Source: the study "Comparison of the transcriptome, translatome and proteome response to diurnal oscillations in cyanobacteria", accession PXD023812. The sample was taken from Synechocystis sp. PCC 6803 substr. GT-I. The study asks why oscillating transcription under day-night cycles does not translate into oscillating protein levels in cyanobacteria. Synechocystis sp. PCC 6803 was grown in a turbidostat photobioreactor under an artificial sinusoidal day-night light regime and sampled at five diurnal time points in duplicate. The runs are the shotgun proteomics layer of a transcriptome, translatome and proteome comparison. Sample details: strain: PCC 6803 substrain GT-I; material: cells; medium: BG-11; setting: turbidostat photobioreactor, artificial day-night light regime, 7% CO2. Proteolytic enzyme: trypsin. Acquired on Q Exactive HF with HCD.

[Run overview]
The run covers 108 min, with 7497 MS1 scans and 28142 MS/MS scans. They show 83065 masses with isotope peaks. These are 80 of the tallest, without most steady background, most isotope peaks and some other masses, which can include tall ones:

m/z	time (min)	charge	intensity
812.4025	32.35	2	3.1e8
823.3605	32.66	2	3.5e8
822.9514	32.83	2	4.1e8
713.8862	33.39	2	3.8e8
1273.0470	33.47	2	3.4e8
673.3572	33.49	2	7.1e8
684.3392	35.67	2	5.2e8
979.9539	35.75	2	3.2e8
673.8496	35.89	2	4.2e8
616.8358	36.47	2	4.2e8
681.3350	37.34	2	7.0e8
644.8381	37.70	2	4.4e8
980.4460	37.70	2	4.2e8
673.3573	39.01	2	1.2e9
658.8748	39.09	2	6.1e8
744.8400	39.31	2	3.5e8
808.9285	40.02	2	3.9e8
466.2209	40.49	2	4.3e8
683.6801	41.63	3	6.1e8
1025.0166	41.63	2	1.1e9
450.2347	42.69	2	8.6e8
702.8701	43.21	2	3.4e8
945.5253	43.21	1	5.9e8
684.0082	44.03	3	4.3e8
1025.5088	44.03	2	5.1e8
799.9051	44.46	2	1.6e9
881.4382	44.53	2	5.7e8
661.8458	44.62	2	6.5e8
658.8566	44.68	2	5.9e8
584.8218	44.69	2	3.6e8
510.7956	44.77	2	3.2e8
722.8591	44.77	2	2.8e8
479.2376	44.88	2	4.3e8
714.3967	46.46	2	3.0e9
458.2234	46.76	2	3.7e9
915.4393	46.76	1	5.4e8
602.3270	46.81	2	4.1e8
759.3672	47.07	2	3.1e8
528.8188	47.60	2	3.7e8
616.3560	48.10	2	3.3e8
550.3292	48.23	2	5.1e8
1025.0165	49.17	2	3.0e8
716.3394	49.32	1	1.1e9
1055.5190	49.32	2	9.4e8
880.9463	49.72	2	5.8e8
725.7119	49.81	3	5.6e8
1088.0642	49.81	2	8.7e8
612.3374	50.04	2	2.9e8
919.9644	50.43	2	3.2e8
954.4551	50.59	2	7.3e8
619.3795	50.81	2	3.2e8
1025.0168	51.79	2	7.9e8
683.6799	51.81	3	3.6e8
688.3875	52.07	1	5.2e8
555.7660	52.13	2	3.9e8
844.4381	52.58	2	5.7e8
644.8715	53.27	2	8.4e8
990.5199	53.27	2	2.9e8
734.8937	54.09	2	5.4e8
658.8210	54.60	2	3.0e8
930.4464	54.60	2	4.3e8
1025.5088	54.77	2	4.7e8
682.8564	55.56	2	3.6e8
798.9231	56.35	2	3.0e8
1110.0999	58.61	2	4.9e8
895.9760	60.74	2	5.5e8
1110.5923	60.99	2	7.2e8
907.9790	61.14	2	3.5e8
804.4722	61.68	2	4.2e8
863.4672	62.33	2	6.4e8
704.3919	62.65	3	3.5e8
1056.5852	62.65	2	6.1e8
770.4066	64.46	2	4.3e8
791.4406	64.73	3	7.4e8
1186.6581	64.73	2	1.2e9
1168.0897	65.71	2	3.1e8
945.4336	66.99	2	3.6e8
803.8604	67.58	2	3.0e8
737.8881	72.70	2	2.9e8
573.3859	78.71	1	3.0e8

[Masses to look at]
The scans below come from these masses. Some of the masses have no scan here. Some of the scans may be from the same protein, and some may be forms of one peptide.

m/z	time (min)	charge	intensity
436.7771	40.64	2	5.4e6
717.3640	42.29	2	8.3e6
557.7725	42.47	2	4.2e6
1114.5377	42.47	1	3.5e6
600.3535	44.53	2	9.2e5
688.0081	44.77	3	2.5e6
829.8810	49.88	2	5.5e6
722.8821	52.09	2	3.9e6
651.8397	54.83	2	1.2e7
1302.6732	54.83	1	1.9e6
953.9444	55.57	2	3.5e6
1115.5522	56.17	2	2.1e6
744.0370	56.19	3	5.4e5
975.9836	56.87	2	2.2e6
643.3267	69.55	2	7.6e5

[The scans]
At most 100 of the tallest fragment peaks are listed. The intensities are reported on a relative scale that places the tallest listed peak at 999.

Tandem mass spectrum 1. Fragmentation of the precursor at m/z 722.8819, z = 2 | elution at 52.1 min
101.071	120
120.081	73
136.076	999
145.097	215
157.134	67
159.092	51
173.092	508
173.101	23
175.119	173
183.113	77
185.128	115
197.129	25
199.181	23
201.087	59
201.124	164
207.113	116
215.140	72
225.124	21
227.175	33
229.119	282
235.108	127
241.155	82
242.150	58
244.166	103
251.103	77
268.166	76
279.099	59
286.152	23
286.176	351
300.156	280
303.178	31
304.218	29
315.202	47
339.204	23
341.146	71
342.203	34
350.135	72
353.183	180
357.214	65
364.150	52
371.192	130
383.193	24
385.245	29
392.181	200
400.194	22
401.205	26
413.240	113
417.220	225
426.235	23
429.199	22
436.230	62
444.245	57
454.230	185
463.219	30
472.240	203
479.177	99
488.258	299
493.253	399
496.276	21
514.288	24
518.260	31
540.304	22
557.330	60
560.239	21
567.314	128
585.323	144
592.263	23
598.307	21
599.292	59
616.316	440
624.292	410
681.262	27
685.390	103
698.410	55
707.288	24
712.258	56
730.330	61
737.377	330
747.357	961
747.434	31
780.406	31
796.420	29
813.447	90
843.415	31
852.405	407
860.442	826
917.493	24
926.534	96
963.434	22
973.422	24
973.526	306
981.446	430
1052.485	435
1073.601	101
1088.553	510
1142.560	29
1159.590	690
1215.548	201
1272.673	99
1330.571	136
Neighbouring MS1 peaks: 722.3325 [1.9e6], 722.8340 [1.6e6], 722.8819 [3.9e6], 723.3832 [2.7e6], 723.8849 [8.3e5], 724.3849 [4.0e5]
Assignments: 175.119 -> y1, 303.178 -> y2, 417.220 -> y3, 488.258 -> y4, 616.316 -> y5, 747.357 -> y6, 860.442 -> y7, 973.526 -> y8, 1088.553 -> y9, 1159.590 -> y10, 1272.673 -> y11, 173.092 -> b2, 286.176 -> b3, 357.214 -> b4, 472.240 -> b5, 585.323 -> b6, 698.410 -> b7, 286.152 -> y2-NH3, 400.194 -> y3-NH3, 599.292 -> y5-NH3, 730.330 -> y6-NH3, 843.415 -> y7-NH3, 1142.560 -> y10-NH3, 268.166 -> b3-H2O, 339.204 -> b4-H2O, 454.230 -> b5-H2O, 567.314 -> b6-H2O, 145.097 -> a2, 444.245 -> a5, 557.330 -> a6, 157.134 -> int(AI-CO), 185.128 -> int(AI), 199.181 -> int(LL-CO), 227.175 -> int(LL), 300.156 -> int(IAD), 342.203 -> int(DLL), 371.192 -> int(AIAD), 413.240 -> int(IADL), 101.071 -> imm Q
Rank 1: TAIADLLMQANQR
Confidence: 0.99
Protein: Ssl1533 protein (ssl1533, P74778)
Probably co-isolated: LDYAEDLMGGGFR [z=2] - 229.119 -> b2, 392.181 -> b3, 436.230 -> y4, 463.219 -> b4, 493.253 -> y5, 592.263 -> b5, 624.292 -> y6, 707.288 -> b6, 737.377 -> y7, 852.405 -> y8, 981.446 -> y9, 1052.485 -> y10, 1215.548 -> y11, 1330.571 -> y12

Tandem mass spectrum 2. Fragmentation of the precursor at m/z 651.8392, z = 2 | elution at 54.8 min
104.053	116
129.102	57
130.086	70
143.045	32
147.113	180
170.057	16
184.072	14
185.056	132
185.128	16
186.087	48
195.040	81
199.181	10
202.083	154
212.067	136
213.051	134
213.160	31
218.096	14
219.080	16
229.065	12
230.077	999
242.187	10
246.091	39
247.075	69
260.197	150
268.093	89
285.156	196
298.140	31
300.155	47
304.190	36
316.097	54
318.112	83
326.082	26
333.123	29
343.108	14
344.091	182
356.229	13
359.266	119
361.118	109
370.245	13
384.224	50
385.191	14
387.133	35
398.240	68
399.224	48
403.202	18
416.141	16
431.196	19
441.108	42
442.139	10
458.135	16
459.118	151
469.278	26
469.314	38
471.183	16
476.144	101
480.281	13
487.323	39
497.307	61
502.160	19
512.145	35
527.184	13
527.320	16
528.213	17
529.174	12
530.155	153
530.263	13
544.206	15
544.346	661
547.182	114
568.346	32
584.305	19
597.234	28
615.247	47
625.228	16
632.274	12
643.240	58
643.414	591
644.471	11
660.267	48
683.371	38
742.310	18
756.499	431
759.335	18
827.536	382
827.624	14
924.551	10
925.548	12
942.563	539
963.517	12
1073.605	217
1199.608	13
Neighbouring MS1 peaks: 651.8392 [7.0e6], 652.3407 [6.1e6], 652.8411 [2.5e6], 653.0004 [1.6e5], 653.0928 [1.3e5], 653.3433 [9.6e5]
Assignments: 147.113 -> y1, 260.197 -> y2, 359.266 -> y3, 487.323 -> y4, 544.346 -> y5, 643.414 -> y6, 756.499 -> y7, 827.536 -> y8, 942.563 -> y9, 1073.605 -> y10, 230.077 -> b2, 361.118 -> b3, 476.144 -> b4, 547.182 -> b5, 660.267 -> b6, 759.335 -> b7, 129.102 -> y1-H2O, 130.086 -> y1-NH3, 242.187 -> y2-H2O, 469.314 -> y4-H2O, 527.320 -> y5-NH3, 924.551 -> y9-H2O, 212.067 -> b2-H2O, 213.051 -> b2-NH3, 343.108 -> b3-H2O, 344.091 -> b3-NH3, 458.135 -> b4-H2O, 459.118 -> b4-NH3, 529.174 -> b5-H2O, 530.155 -> b5-NH3, 643.240 -> b6-NH3, 742.310 -> b7-NH3, 202.083 -> a2, 333.123 -> a3, 632.274 -> a6, 185.128 -> int(AL), 186.087 -> int(GQ), 213.160 -> int(LV), 218.096 -> int(NM-CO), 219.080 -> int(MD-CO), 246.091 -> int(NM), 247.075 -> int(MD), 285.156 -> int(VGQ), 300.155 -> int(DAL), 318.112 -> int(MDA), 384.224 -> int(VGQV), 398.240 -> int(LVGQ), 399.224 -> int(DALV), 431.196 -> int(MDAL), 104.053 -> imm M, 925.548 -> y9-H2O 13C
Rank 1: DNMDALVGQVLK
Confidence: 0.99
Protein: Small ribosomal subunit protein bS1B (rps1b, P74142)

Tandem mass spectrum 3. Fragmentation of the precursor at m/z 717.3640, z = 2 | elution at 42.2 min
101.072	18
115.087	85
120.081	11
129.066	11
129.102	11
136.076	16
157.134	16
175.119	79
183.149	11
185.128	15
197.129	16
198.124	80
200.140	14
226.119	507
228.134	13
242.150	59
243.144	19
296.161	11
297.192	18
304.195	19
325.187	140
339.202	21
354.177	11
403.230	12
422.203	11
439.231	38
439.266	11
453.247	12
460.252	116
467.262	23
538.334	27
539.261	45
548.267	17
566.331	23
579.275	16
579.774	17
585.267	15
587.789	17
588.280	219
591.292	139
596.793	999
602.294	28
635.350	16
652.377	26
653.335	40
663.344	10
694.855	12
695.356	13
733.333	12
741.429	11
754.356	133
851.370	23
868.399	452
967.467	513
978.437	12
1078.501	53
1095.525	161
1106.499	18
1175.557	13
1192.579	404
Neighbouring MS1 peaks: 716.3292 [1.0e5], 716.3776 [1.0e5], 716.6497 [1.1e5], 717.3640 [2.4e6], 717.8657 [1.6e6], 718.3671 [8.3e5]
Assignments: 175.119 -> y1, 403.230 -> y3, 460.252 -> y4, 591.292 -> y5, 754.356 -> y6, 868.399 -> y7, 967.467 -> y8, 1095.525 -> y9, 548.267 -> y9 2+, 1192.579 -> y10, 596.793 -> y10 2+, 653.335 -> y11 2+, 129.066 -> b2, 242.150 -> b3, 339.202 -> b4, 467.262 -> b5, 566.331 -> b6, 851.370 -> y7-NH3, 1078.501 -> y9-NH3, 539.261 -> y9-H2O 2+, 1175.557 -> y10-NH3, 587.789 -> y10-H2O 2+, 588.280 -> y10-NH3 2+, 663.344 -> b7-NH3, 101.072 -> a2, 439.266 -> a5, 538.334 -> a6, 198.124 -> int(PQ-CO), 200.140 -> int(QV-CO), 226.119 -> int(PQ), 228.134 -> int(QV), 325.187 -> int(PQV), 439.231 -> int(PQVN), 602.294 -> int(PQVNY), 733.333 -> int(PQVNYM), 136.076 -> imm Y
Rank 1: AGLPQVNYMGVER
Confidence: 0.99
Protein: D-alanine--D-alanine ligase (ddl, P73632)

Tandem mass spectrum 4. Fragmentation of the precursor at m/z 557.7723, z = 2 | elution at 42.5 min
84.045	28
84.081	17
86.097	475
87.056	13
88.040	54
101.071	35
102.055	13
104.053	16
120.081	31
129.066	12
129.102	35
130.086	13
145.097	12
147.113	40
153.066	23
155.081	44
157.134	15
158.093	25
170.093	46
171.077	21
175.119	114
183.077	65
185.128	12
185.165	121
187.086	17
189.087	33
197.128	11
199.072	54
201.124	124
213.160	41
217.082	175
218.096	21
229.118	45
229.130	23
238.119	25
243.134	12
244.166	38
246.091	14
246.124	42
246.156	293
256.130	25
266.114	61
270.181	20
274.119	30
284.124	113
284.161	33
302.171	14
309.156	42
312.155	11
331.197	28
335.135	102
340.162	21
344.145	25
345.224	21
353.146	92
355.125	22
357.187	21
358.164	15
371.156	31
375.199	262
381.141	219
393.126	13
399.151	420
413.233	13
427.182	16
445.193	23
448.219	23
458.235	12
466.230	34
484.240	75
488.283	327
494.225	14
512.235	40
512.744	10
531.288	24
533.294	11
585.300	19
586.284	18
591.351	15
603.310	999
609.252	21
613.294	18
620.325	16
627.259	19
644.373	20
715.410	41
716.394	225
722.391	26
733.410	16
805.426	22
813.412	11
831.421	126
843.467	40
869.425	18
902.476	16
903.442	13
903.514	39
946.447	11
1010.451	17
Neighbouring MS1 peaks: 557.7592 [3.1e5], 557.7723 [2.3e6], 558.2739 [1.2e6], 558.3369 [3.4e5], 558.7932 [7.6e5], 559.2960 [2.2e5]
Assignments: 175.119 -> y1, 246.156 -> y2, 375.199 -> y3, 488.283 -> y4, 603.310 -> y5, 716.394 -> y6, 831.421 -> y7, 183.077 -> b2, 284.124 -> b3, 399.151 -> b4, 512.235 -> b5, 627.259 -> b6, 158.093 -> y1-NH3, 229.130 -> y2-NH3, 357.187 -> y3-H2O, 585.300 -> y5-H2O, 586.284 -> y5-NH3, 813.412 -> y7-H2O, 266.114 -> b3-H2O, 381.141 -> b4-H2O, 494.225 -> b5-H2O, 609.252 -> b6-H2O, 84.045 -> a1, 155.081 -> a2, 256.130 -> a3, 371.156 -> a4, 484.240 -> a5, 189.087 -> int(TD-CO), 199.072 -> int(TD-H2O), 201.124 -> int(DI-CO), 217.082 -> int(TD), 229.118 -> int(DI), 243.134 -> int(IE), 344.145 -> int(DID), 358.164 -> int(DIE), 445.193 -> int(TDID), 86.097 -> imm L/I, 88.040 -> imm D, 101.071 -> imm Q, 102.055 -> imm E
Rank 1: [Gln->pyro-Glu]-QATDIDIEAR
Confidence: 0.99
Protein: Probable ATP-dependent Clp protease proteolytic subunit 3 (clpP3, P74467)
Probably co-isolated: IVGIISGISEK [z=2] - 147.113 -> y1, 213.160 -> b2, 270.181 -> b3, 533.294 -> y5, 620.325 -> y6, 733.410 -> y7, 903.514 -> y9

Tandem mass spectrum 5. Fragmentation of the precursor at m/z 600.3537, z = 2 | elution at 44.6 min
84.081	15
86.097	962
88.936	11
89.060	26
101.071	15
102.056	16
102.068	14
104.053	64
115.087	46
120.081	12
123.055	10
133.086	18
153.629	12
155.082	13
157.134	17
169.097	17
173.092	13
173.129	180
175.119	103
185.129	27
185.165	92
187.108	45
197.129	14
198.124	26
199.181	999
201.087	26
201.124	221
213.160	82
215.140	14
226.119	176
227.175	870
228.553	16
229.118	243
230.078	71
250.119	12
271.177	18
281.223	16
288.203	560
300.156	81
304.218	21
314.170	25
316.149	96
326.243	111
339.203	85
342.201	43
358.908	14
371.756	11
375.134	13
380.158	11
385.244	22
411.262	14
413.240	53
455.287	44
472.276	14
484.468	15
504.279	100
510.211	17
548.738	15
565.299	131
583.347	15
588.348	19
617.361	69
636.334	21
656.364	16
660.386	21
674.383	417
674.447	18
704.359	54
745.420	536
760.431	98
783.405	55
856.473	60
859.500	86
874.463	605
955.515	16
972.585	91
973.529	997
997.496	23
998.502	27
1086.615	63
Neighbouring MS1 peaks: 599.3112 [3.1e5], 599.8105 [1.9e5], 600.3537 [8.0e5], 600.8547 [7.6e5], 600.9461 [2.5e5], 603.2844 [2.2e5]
Assignments: 175.119 -> y1, 288.203 -> y2, 504.279 -> y4, 617.361 -> y5, 674.383 -> y6, 745.420 -> y7, 874.463 -> y8, 973.529 -> y9, 1086.615 -> y10, 227.175 -> b2, 326.243 -> b3, 455.287 -> b4, 583.347 -> b6, 271.177 -> y2-NH3, 955.515 -> y9-H2O, 199.181 -> a2, 173.092 -> int(EA-CO), 185.165 -> int(IV-CO), 197.129 -> int(LT-H2O), 201.087 -> int(EA), 213.160 -> int(IV), 215.140 -> int(LT), 229.118 -> int(VE), 300.156 -> int(VEA), 342.201 -> int(IVE), 413.240 -> int(IVEA), 86.097 -> imm L/I, 102.056 -> imm E
Rank 1: IIVEAGLTDIR
Confidence: 0.99
Protein: D-alanine--D-alanine ligase (ddl, P73632)
Probably co-isolated: SLDVFAPGTYK [z=2] - 201.124 -> b2, 316.149 -> b3, 565.299 -> y5, 636.334 -> y6, 783.405 -> y7, 997.496 -> y9

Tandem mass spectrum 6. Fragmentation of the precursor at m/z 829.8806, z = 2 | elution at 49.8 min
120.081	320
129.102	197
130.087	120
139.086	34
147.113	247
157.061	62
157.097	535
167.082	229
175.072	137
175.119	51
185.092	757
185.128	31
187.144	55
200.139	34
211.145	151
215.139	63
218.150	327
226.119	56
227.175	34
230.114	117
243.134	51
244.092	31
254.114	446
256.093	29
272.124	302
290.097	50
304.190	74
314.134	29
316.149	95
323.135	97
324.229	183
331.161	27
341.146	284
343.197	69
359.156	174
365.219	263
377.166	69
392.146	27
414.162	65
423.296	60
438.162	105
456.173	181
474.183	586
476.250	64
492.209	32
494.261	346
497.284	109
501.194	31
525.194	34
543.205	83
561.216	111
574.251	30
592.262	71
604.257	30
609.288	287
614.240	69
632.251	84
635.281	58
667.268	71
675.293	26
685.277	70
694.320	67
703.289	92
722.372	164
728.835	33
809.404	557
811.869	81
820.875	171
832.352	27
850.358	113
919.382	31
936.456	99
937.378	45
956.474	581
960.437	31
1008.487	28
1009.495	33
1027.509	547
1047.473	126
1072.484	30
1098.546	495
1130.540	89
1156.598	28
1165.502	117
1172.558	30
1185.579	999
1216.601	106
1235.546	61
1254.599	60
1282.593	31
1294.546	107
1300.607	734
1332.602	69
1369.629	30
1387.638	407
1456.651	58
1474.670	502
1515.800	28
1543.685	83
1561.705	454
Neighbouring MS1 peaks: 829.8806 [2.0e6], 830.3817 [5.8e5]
Assignments: 147.113 -> y1, 218.150 -> y2, 365.219 -> y3, 494.261 -> y4, 609.288 -> y5, 722.372 -> y6, 809.404 -> y7, 956.474 -> y8, 1027.509 -> y9, 1098.546 -> y10, 1185.579 -> y11, 1300.607 -> y12, 1387.638 -> y13, 694.320 -> y13 2+, 1474.670 -> y14, 1561.705 -> y15, 185.092 -> b2, 272.124 -> b3, 359.156 -> b4, 474.183 -> b5, 561.216 -> b6, 632.251 -> b7, 703.289 -> b8, 850.358 -> b9, 1165.502 -> b12, 1294.546 -> b13, 129.102 -> y1-H2O, 130.087 -> y1-NH3, 200.139 -> y2-H2O, 476.250 -> y4-H2O, 592.262 -> y5-NH3, 1009.495 -> y9-H2O, 1282.593 -> y12-H2O, 1369.629 -> y13-H2O, 1456.651 -> y14-H2O, 728.835 -> y14-H2O 2+, 1543.685 -> y15-H2O, 167.082 -> b2-H2O, 254.114 -> b3-H2O, 341.146 -> b4-H2O, 456.173 -> b5-H2O, 543.205 -> b6-H2O, 614.240 -> b7-H2O, 685.277 -> b8-H2O, 832.352 -> b9-H2O, 919.382 -> b10-H2O, 157.097 -> a2, 331.161 -> a4, 604.257 -> a7, 675.293 -> a8, 820.875 -> precursor-H2O 2+, 157.061 -> int(SS-H2O), 175.072 -> int(SS), 230.114 -> int(SAA), 290.097 -> int(SSN[Deamidated]), 316.149 -> int(SLD), 392.146 -> int(DEF), 120.081 -> imm F
Rank 1: PSSSN[Deamidated]SAAFSLDEFAK
Confidence: 0.99
Protein: Small ribosomal subunit protein bS1B (rps1b, P74142)

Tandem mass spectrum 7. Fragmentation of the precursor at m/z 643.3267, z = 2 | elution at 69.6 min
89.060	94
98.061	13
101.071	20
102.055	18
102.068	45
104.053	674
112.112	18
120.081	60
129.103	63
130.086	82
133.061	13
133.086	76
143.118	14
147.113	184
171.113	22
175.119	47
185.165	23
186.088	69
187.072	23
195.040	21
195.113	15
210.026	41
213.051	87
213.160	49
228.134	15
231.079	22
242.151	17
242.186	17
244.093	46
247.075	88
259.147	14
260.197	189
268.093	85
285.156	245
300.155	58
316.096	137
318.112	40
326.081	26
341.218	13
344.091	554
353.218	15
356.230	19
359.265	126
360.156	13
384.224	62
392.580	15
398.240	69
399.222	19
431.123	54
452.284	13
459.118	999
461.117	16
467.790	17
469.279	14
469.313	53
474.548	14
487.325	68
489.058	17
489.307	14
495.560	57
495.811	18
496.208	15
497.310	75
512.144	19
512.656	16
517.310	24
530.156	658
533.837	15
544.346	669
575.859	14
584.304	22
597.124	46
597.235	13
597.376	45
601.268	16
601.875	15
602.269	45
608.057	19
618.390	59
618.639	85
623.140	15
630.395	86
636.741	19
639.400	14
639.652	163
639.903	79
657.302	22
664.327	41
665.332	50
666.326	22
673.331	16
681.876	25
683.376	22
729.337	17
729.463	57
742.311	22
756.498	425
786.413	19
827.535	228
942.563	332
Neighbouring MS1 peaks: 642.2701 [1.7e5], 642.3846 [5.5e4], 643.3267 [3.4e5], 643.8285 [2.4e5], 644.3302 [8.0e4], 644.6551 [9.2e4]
Compared with scan 2, this peptide measures about 17.03 Da lighter. The peaks in common include scan 2's y1, y2, y3, y4, y5, y7, y8 and y9. Shifted by that mass: scan 2's b2 to 213.051, b3 to 344.091, b4 to 459.118, b5 to 530.156, b7 to 742.311.
Assignments: 147.113 -> y1, 260.197 -> y2, 359.265 -> y3, 487.325 -> y4, 544.346 -> y5, 756.498 -> y7, 827.535 -> y8, 942.563 -> y9, 213.051 -> b2, 344.091 -> b3, 459.118 -> b4, 530.156 -> b5, 742.311 -> b7, 129.103 -> y1-H2O, 130.086 -> y1-NH3, 242.186 -> y2-H2O, 469.313 -> y4-H2O, 195.040 -> b2-H2O, 326.081 -> b3-H2O, 512.144 -> b5-H2O, 316.096 -> a3, 431.123 -> a4, 185.165 -> int(LV-CO), 186.088 -> int(GQ), 187.072 -> int(DA), 213.160 -> int(LV), 228.134 -> int(QV), 247.075 -> int(MD), 285.156 -> int(VGQ), 300.155 -> int(DAL), 318.112 -> int(MDA), 341.218 -> int(QVL), 384.224 -> int(VGQV), 398.240 -> int(LVGQ), 399.222 -> int(DALV), 101.071 -> imm Q, 104.053 -> imm M
Rank 1: DN[Ammonia-loss]MDALVGQVLK
Confidence: 0.75
Protein: Small ribosomal subunit protein bS1B (rps1b, P74142), if the peptide is right

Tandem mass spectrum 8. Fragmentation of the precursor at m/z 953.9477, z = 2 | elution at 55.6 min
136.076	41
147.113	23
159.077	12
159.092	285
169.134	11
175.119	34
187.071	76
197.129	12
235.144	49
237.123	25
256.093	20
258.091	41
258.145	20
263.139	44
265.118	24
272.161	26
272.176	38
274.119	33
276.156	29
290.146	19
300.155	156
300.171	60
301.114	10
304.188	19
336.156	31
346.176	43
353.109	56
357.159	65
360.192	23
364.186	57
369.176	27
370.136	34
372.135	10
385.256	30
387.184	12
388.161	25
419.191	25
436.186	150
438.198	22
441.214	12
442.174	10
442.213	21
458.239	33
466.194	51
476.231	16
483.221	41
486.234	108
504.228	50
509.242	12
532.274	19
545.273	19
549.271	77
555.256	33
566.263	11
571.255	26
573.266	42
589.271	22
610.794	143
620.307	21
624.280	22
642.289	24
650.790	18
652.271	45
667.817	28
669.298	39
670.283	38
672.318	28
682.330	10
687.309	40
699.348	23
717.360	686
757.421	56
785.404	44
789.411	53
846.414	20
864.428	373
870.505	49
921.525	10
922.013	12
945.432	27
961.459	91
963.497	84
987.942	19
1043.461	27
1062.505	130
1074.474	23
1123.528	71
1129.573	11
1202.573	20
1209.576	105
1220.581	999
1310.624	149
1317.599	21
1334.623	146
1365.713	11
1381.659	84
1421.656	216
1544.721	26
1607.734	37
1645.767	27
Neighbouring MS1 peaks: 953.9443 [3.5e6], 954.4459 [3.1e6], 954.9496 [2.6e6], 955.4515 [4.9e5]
Assignments: 147.113 -> y1, 276.156 -> y2, 436.186 -> y3, 549.271 -> y4, 620.307 -> y5, 717.360 -> y6, 864.428 -> y7, 963.497 -> y8, 1123.528 -> y9, 1220.581 -> y10, 610.794 -> y10 2+, 1334.623 -> y11, 667.817 -> y11 2+, 1421.656 -> y12, 1607.734 -> y13, 187.071 -> b2, 300.155 -> b3, 486.234 -> b4, 573.266 -> b5, 687.309 -> b6, 1043.461 -> b9, 258.145 -> y2-H2O, 699.348 -> y6-H2O, 846.414 -> y7-H2O, 1202.573 -> y10-H2O, 1317.599 -> y11-NH3, 555.256 -> b5-H2O, 669.298 -> b6-H2O, 670.283 -> b6-NH3, 159.077 -> a2, 272.161 -> a3, 458.239 -> a4, 545.273 -> a5, 945.432 -> precursor-NH3 2+, 258.091 -> int(PC[Carbamidomethyl]), 272.176 -> int(IW-CO), 274.119 -> int(WS), 300.171 -> int(IW), 357.159 -> int(PC[Carbamidomethyl]V), 372.135 -> int(NPC[Carbamidomethyl]), 388.161 -> int(WSN), 442.213 -> int(PALC[Carbamidomethyl]), 504.228 -> int(PC[Carbamidomethyl]VF), 571.255 -> int(PALC[Carbamidomethyl]E), 672.318 -> int(PC[Carbamidomethyl]VFPA), 159.092 -> imm W
Rank 1: GEIWSNPC[Carbamidomethyl]VFPALC[Carbamidomethyl]EK
Confidence: 0.99
Protein: D-alanine--D-alanine ligase (ddl, P73632)
Probably co-isolated: YVTYATFTGDASVLEDR [z=2] - 175.119 -> y1, 263.139 -> b2, 290.146 -> y2, 364.186 -> b3, 419.191 -> y3, 532.274 -> y4, 789.411 -> y7, 961.459 -> y9, 1062.505 -> y10, 1209.576 -> y11, 1310.624 -> y12, 1381.659 -> y13, 1544.721 -> y14, 1645.767 -> y15

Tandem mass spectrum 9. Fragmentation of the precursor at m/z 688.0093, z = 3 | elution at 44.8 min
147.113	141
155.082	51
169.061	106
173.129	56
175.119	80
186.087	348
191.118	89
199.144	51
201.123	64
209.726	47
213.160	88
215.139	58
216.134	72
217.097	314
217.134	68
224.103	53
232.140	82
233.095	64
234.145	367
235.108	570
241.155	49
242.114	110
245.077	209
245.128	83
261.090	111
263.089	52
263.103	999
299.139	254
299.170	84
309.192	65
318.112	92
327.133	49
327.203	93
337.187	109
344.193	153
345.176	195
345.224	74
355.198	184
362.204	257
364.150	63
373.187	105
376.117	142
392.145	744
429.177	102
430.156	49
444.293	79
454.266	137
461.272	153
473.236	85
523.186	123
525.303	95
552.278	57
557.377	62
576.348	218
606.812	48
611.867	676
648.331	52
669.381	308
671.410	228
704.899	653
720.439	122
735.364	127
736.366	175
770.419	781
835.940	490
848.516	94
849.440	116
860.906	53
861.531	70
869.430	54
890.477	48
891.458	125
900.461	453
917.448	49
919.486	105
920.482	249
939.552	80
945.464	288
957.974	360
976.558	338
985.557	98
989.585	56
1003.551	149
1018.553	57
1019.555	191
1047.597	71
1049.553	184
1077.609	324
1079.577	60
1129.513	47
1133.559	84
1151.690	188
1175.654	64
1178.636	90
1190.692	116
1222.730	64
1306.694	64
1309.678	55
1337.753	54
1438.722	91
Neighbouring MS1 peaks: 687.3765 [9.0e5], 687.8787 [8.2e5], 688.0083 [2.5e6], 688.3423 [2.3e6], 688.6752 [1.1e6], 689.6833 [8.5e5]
Assignments: 147.113 -> y1, 234.145 -> y2, 362.204 -> y3, 461.272 -> y4, 671.410 -> y6, 1151.690 -> y10, 576.348 -> y10 2+, 1222.730 -> y11, 611.867 -> y11 2+, 1337.753 -> y12, 669.381 -> y12 2+, 704.899 -> y13 2+, 770.419 -> y14 2+, 835.940 -> y15 2+, 900.461 -> y16 2+, 957.974 -> y17 2+, 263.103 -> b2, 392.145 -> b3, 523.186 -> b4, 216.134 -> y2-H2O, 344.193 -> y3-H2O, 345.176 -> y3-NH3, 327.203 -> y6-H2O 2+, 891.458 -> y16-H2O 2+, 235.108 -> a2, 364.150 -> a3, 213.160 -> int(LV), 233.095 -> int(EM-CO), 245.077 -> int(DE), 261.090 -> int(EM), 263.089 -> int(MM), 318.112 -> int(MAD), 376.117 -> int(DEM), 525.303 -> int(PLVQS)
Rank 1: FDEMMADAPNRLPLVQSK
Confidence: 0.99
Protein: Small ribosomal subunit protein bS1B (rps1b, P74142)
Probably co-isolated: GQLTGAQYIVLGR [z=2] - 175.119 -> y1, 186.087 -> b2, 232.140 -> y2, 299.170 -> b3, 345.224 -> y3, 444.293 -> y4, 557.377 -> y5, 720.439 -> y6, 976.558 -> y9, 1077.609 -> y10, 1190.692 -> y11

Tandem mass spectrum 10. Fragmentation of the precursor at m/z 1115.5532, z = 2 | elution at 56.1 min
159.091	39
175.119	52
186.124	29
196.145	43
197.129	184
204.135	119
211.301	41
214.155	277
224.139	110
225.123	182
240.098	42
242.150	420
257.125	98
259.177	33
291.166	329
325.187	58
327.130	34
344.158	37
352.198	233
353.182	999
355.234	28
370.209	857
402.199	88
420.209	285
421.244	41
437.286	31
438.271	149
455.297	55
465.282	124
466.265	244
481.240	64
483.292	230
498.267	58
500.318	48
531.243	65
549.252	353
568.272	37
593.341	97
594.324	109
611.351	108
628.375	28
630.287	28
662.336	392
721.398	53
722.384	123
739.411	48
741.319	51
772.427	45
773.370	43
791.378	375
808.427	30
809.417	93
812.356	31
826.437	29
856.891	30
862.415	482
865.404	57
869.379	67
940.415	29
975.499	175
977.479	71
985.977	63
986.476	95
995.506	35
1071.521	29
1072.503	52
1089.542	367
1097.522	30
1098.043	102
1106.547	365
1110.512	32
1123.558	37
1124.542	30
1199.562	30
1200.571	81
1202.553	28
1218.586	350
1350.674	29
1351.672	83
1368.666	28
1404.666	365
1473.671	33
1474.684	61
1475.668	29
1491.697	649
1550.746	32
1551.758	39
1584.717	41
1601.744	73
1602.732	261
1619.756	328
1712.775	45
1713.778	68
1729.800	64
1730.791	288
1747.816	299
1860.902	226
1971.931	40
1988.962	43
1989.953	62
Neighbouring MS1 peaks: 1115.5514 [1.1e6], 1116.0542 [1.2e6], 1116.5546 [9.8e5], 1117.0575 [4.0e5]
Assignments: 204.135 -> y2, 291.166 -> y3, 420.209 -> y4, 549.252 -> y5, 662.336 -> y6, 791.378 -> y7, 862.415 -> y8, 975.499 -> y9, 1089.542 -> y10, 1218.586 -> y11, 1404.666 -> y12, 1491.697 -> y13, 1619.756 -> y14, 1747.816 -> y15, 1860.902 -> y16, 1988.962 -> y17, 242.150 -> b2, 370.209 -> b3, 483.292 -> b4, 611.351 -> b5, 739.411 -> b6, 826.437 -> b7, 186.124 -> y2-H2O, 402.199 -> y4-H2O, 531.243 -> y5-H2O, 773.370 -> y7-H2O, 1200.571 -> y11-H2O, 1601.744 -> y14-H2O, 1602.732 -> y14-NH3, 1729.800 -> y15-H2O, 1730.791 -> y15-NH3, 865.404 -> y15-H2O 2+, 1971.931 -> y17-NH3, 985.977 -> y17-H2O 2+, 986.476 -> y17-NH3 2+, 224.139 -> b2-H2O, 225.123 -> b2-NH3, 352.198 -> b3-H2O, 353.182 -> b3-NH3, 465.282 -> b4-H2O, 466.265 -> b4-NH3, 593.341 -> b5-H2O, 594.324 -> b5-NH3, 721.398 -> b6-H2O, 722.384 -> b6-NH3, 808.427 -> b7-H2O, 809.417 -> b7-NH3, 1123.558 -> b9-H2O, 1124.542 -> b9-NH3, 1350.674 -> b11-H2O, 1351.672 -> b11-NH3, 1551.758 -> b13-NH3, 214.155 -> a2, 455.297 -> a4, 1106.547 -> precursor-H2O 2+, 257.125 -> int(QQ), 344.158 -> int(QQS), 355.234 -> int(LQI), 498.267 -> int(QIQQ), 159.091 -> imm W, 1989.953 -> y17 13C
Rank 1: QLQIQQSWENLAELEESGK
Confidence: 0.99
Protein: Small ribosomal subunit protein bS1B (rps1b, P74142)

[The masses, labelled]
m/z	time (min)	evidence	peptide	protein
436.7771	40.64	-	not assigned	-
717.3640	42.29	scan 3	AGLPQVNYMGVER	ddl
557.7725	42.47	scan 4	[Gln->pyro-Glu]-QATDIDIEAR	clpP3
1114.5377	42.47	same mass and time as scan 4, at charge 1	[Gln->pyro-Glu]-QATDIDIEAR	clpP3
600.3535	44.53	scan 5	IIVEAGLTDIR	ddl
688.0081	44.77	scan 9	FDEMMADAPNRLPLVQSK	rps1b
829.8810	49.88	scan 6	PSSSN[Deamidated]SAAFSLDEFAK	rps1b
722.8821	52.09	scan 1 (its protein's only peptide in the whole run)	TAIADLLMQANQR	Ssl1533 protein (P74778) (rests on one peptide)
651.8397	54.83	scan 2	DNMDALVGQVLK	rps1b
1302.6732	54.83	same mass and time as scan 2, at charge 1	DNMDALVGQVLK	rps1b
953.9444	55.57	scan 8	GEIWSNPC[Carbamidomethyl]VFPALC[Carbamidomethyl]EK	ddl
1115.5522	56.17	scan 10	QLQIQQSWENLAELEESGK	rps1b
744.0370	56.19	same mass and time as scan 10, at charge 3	QLQIQQSWENLAELEESGK	rps1b
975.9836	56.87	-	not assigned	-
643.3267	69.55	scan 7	DN[Ammonia-loss]MDALVGQVLK (uncertain)	rps1b, if the peptide is right

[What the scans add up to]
- Scans 2, 6, 9 and 10: 4 peptides of Small ribosomal subunit protein bS1B (rps1b, P74142). These scans cover residues 2-17, 99-117, 151-162 and 275-292 of its 305 residues. Scan 7 may belong here too.
- Scans 3, 5 and 8: 3 peptides of D-alanine--D-alanine ligase (ddl, P73632). These scans cover residues 138-166 and 211-221 of its 354 residues.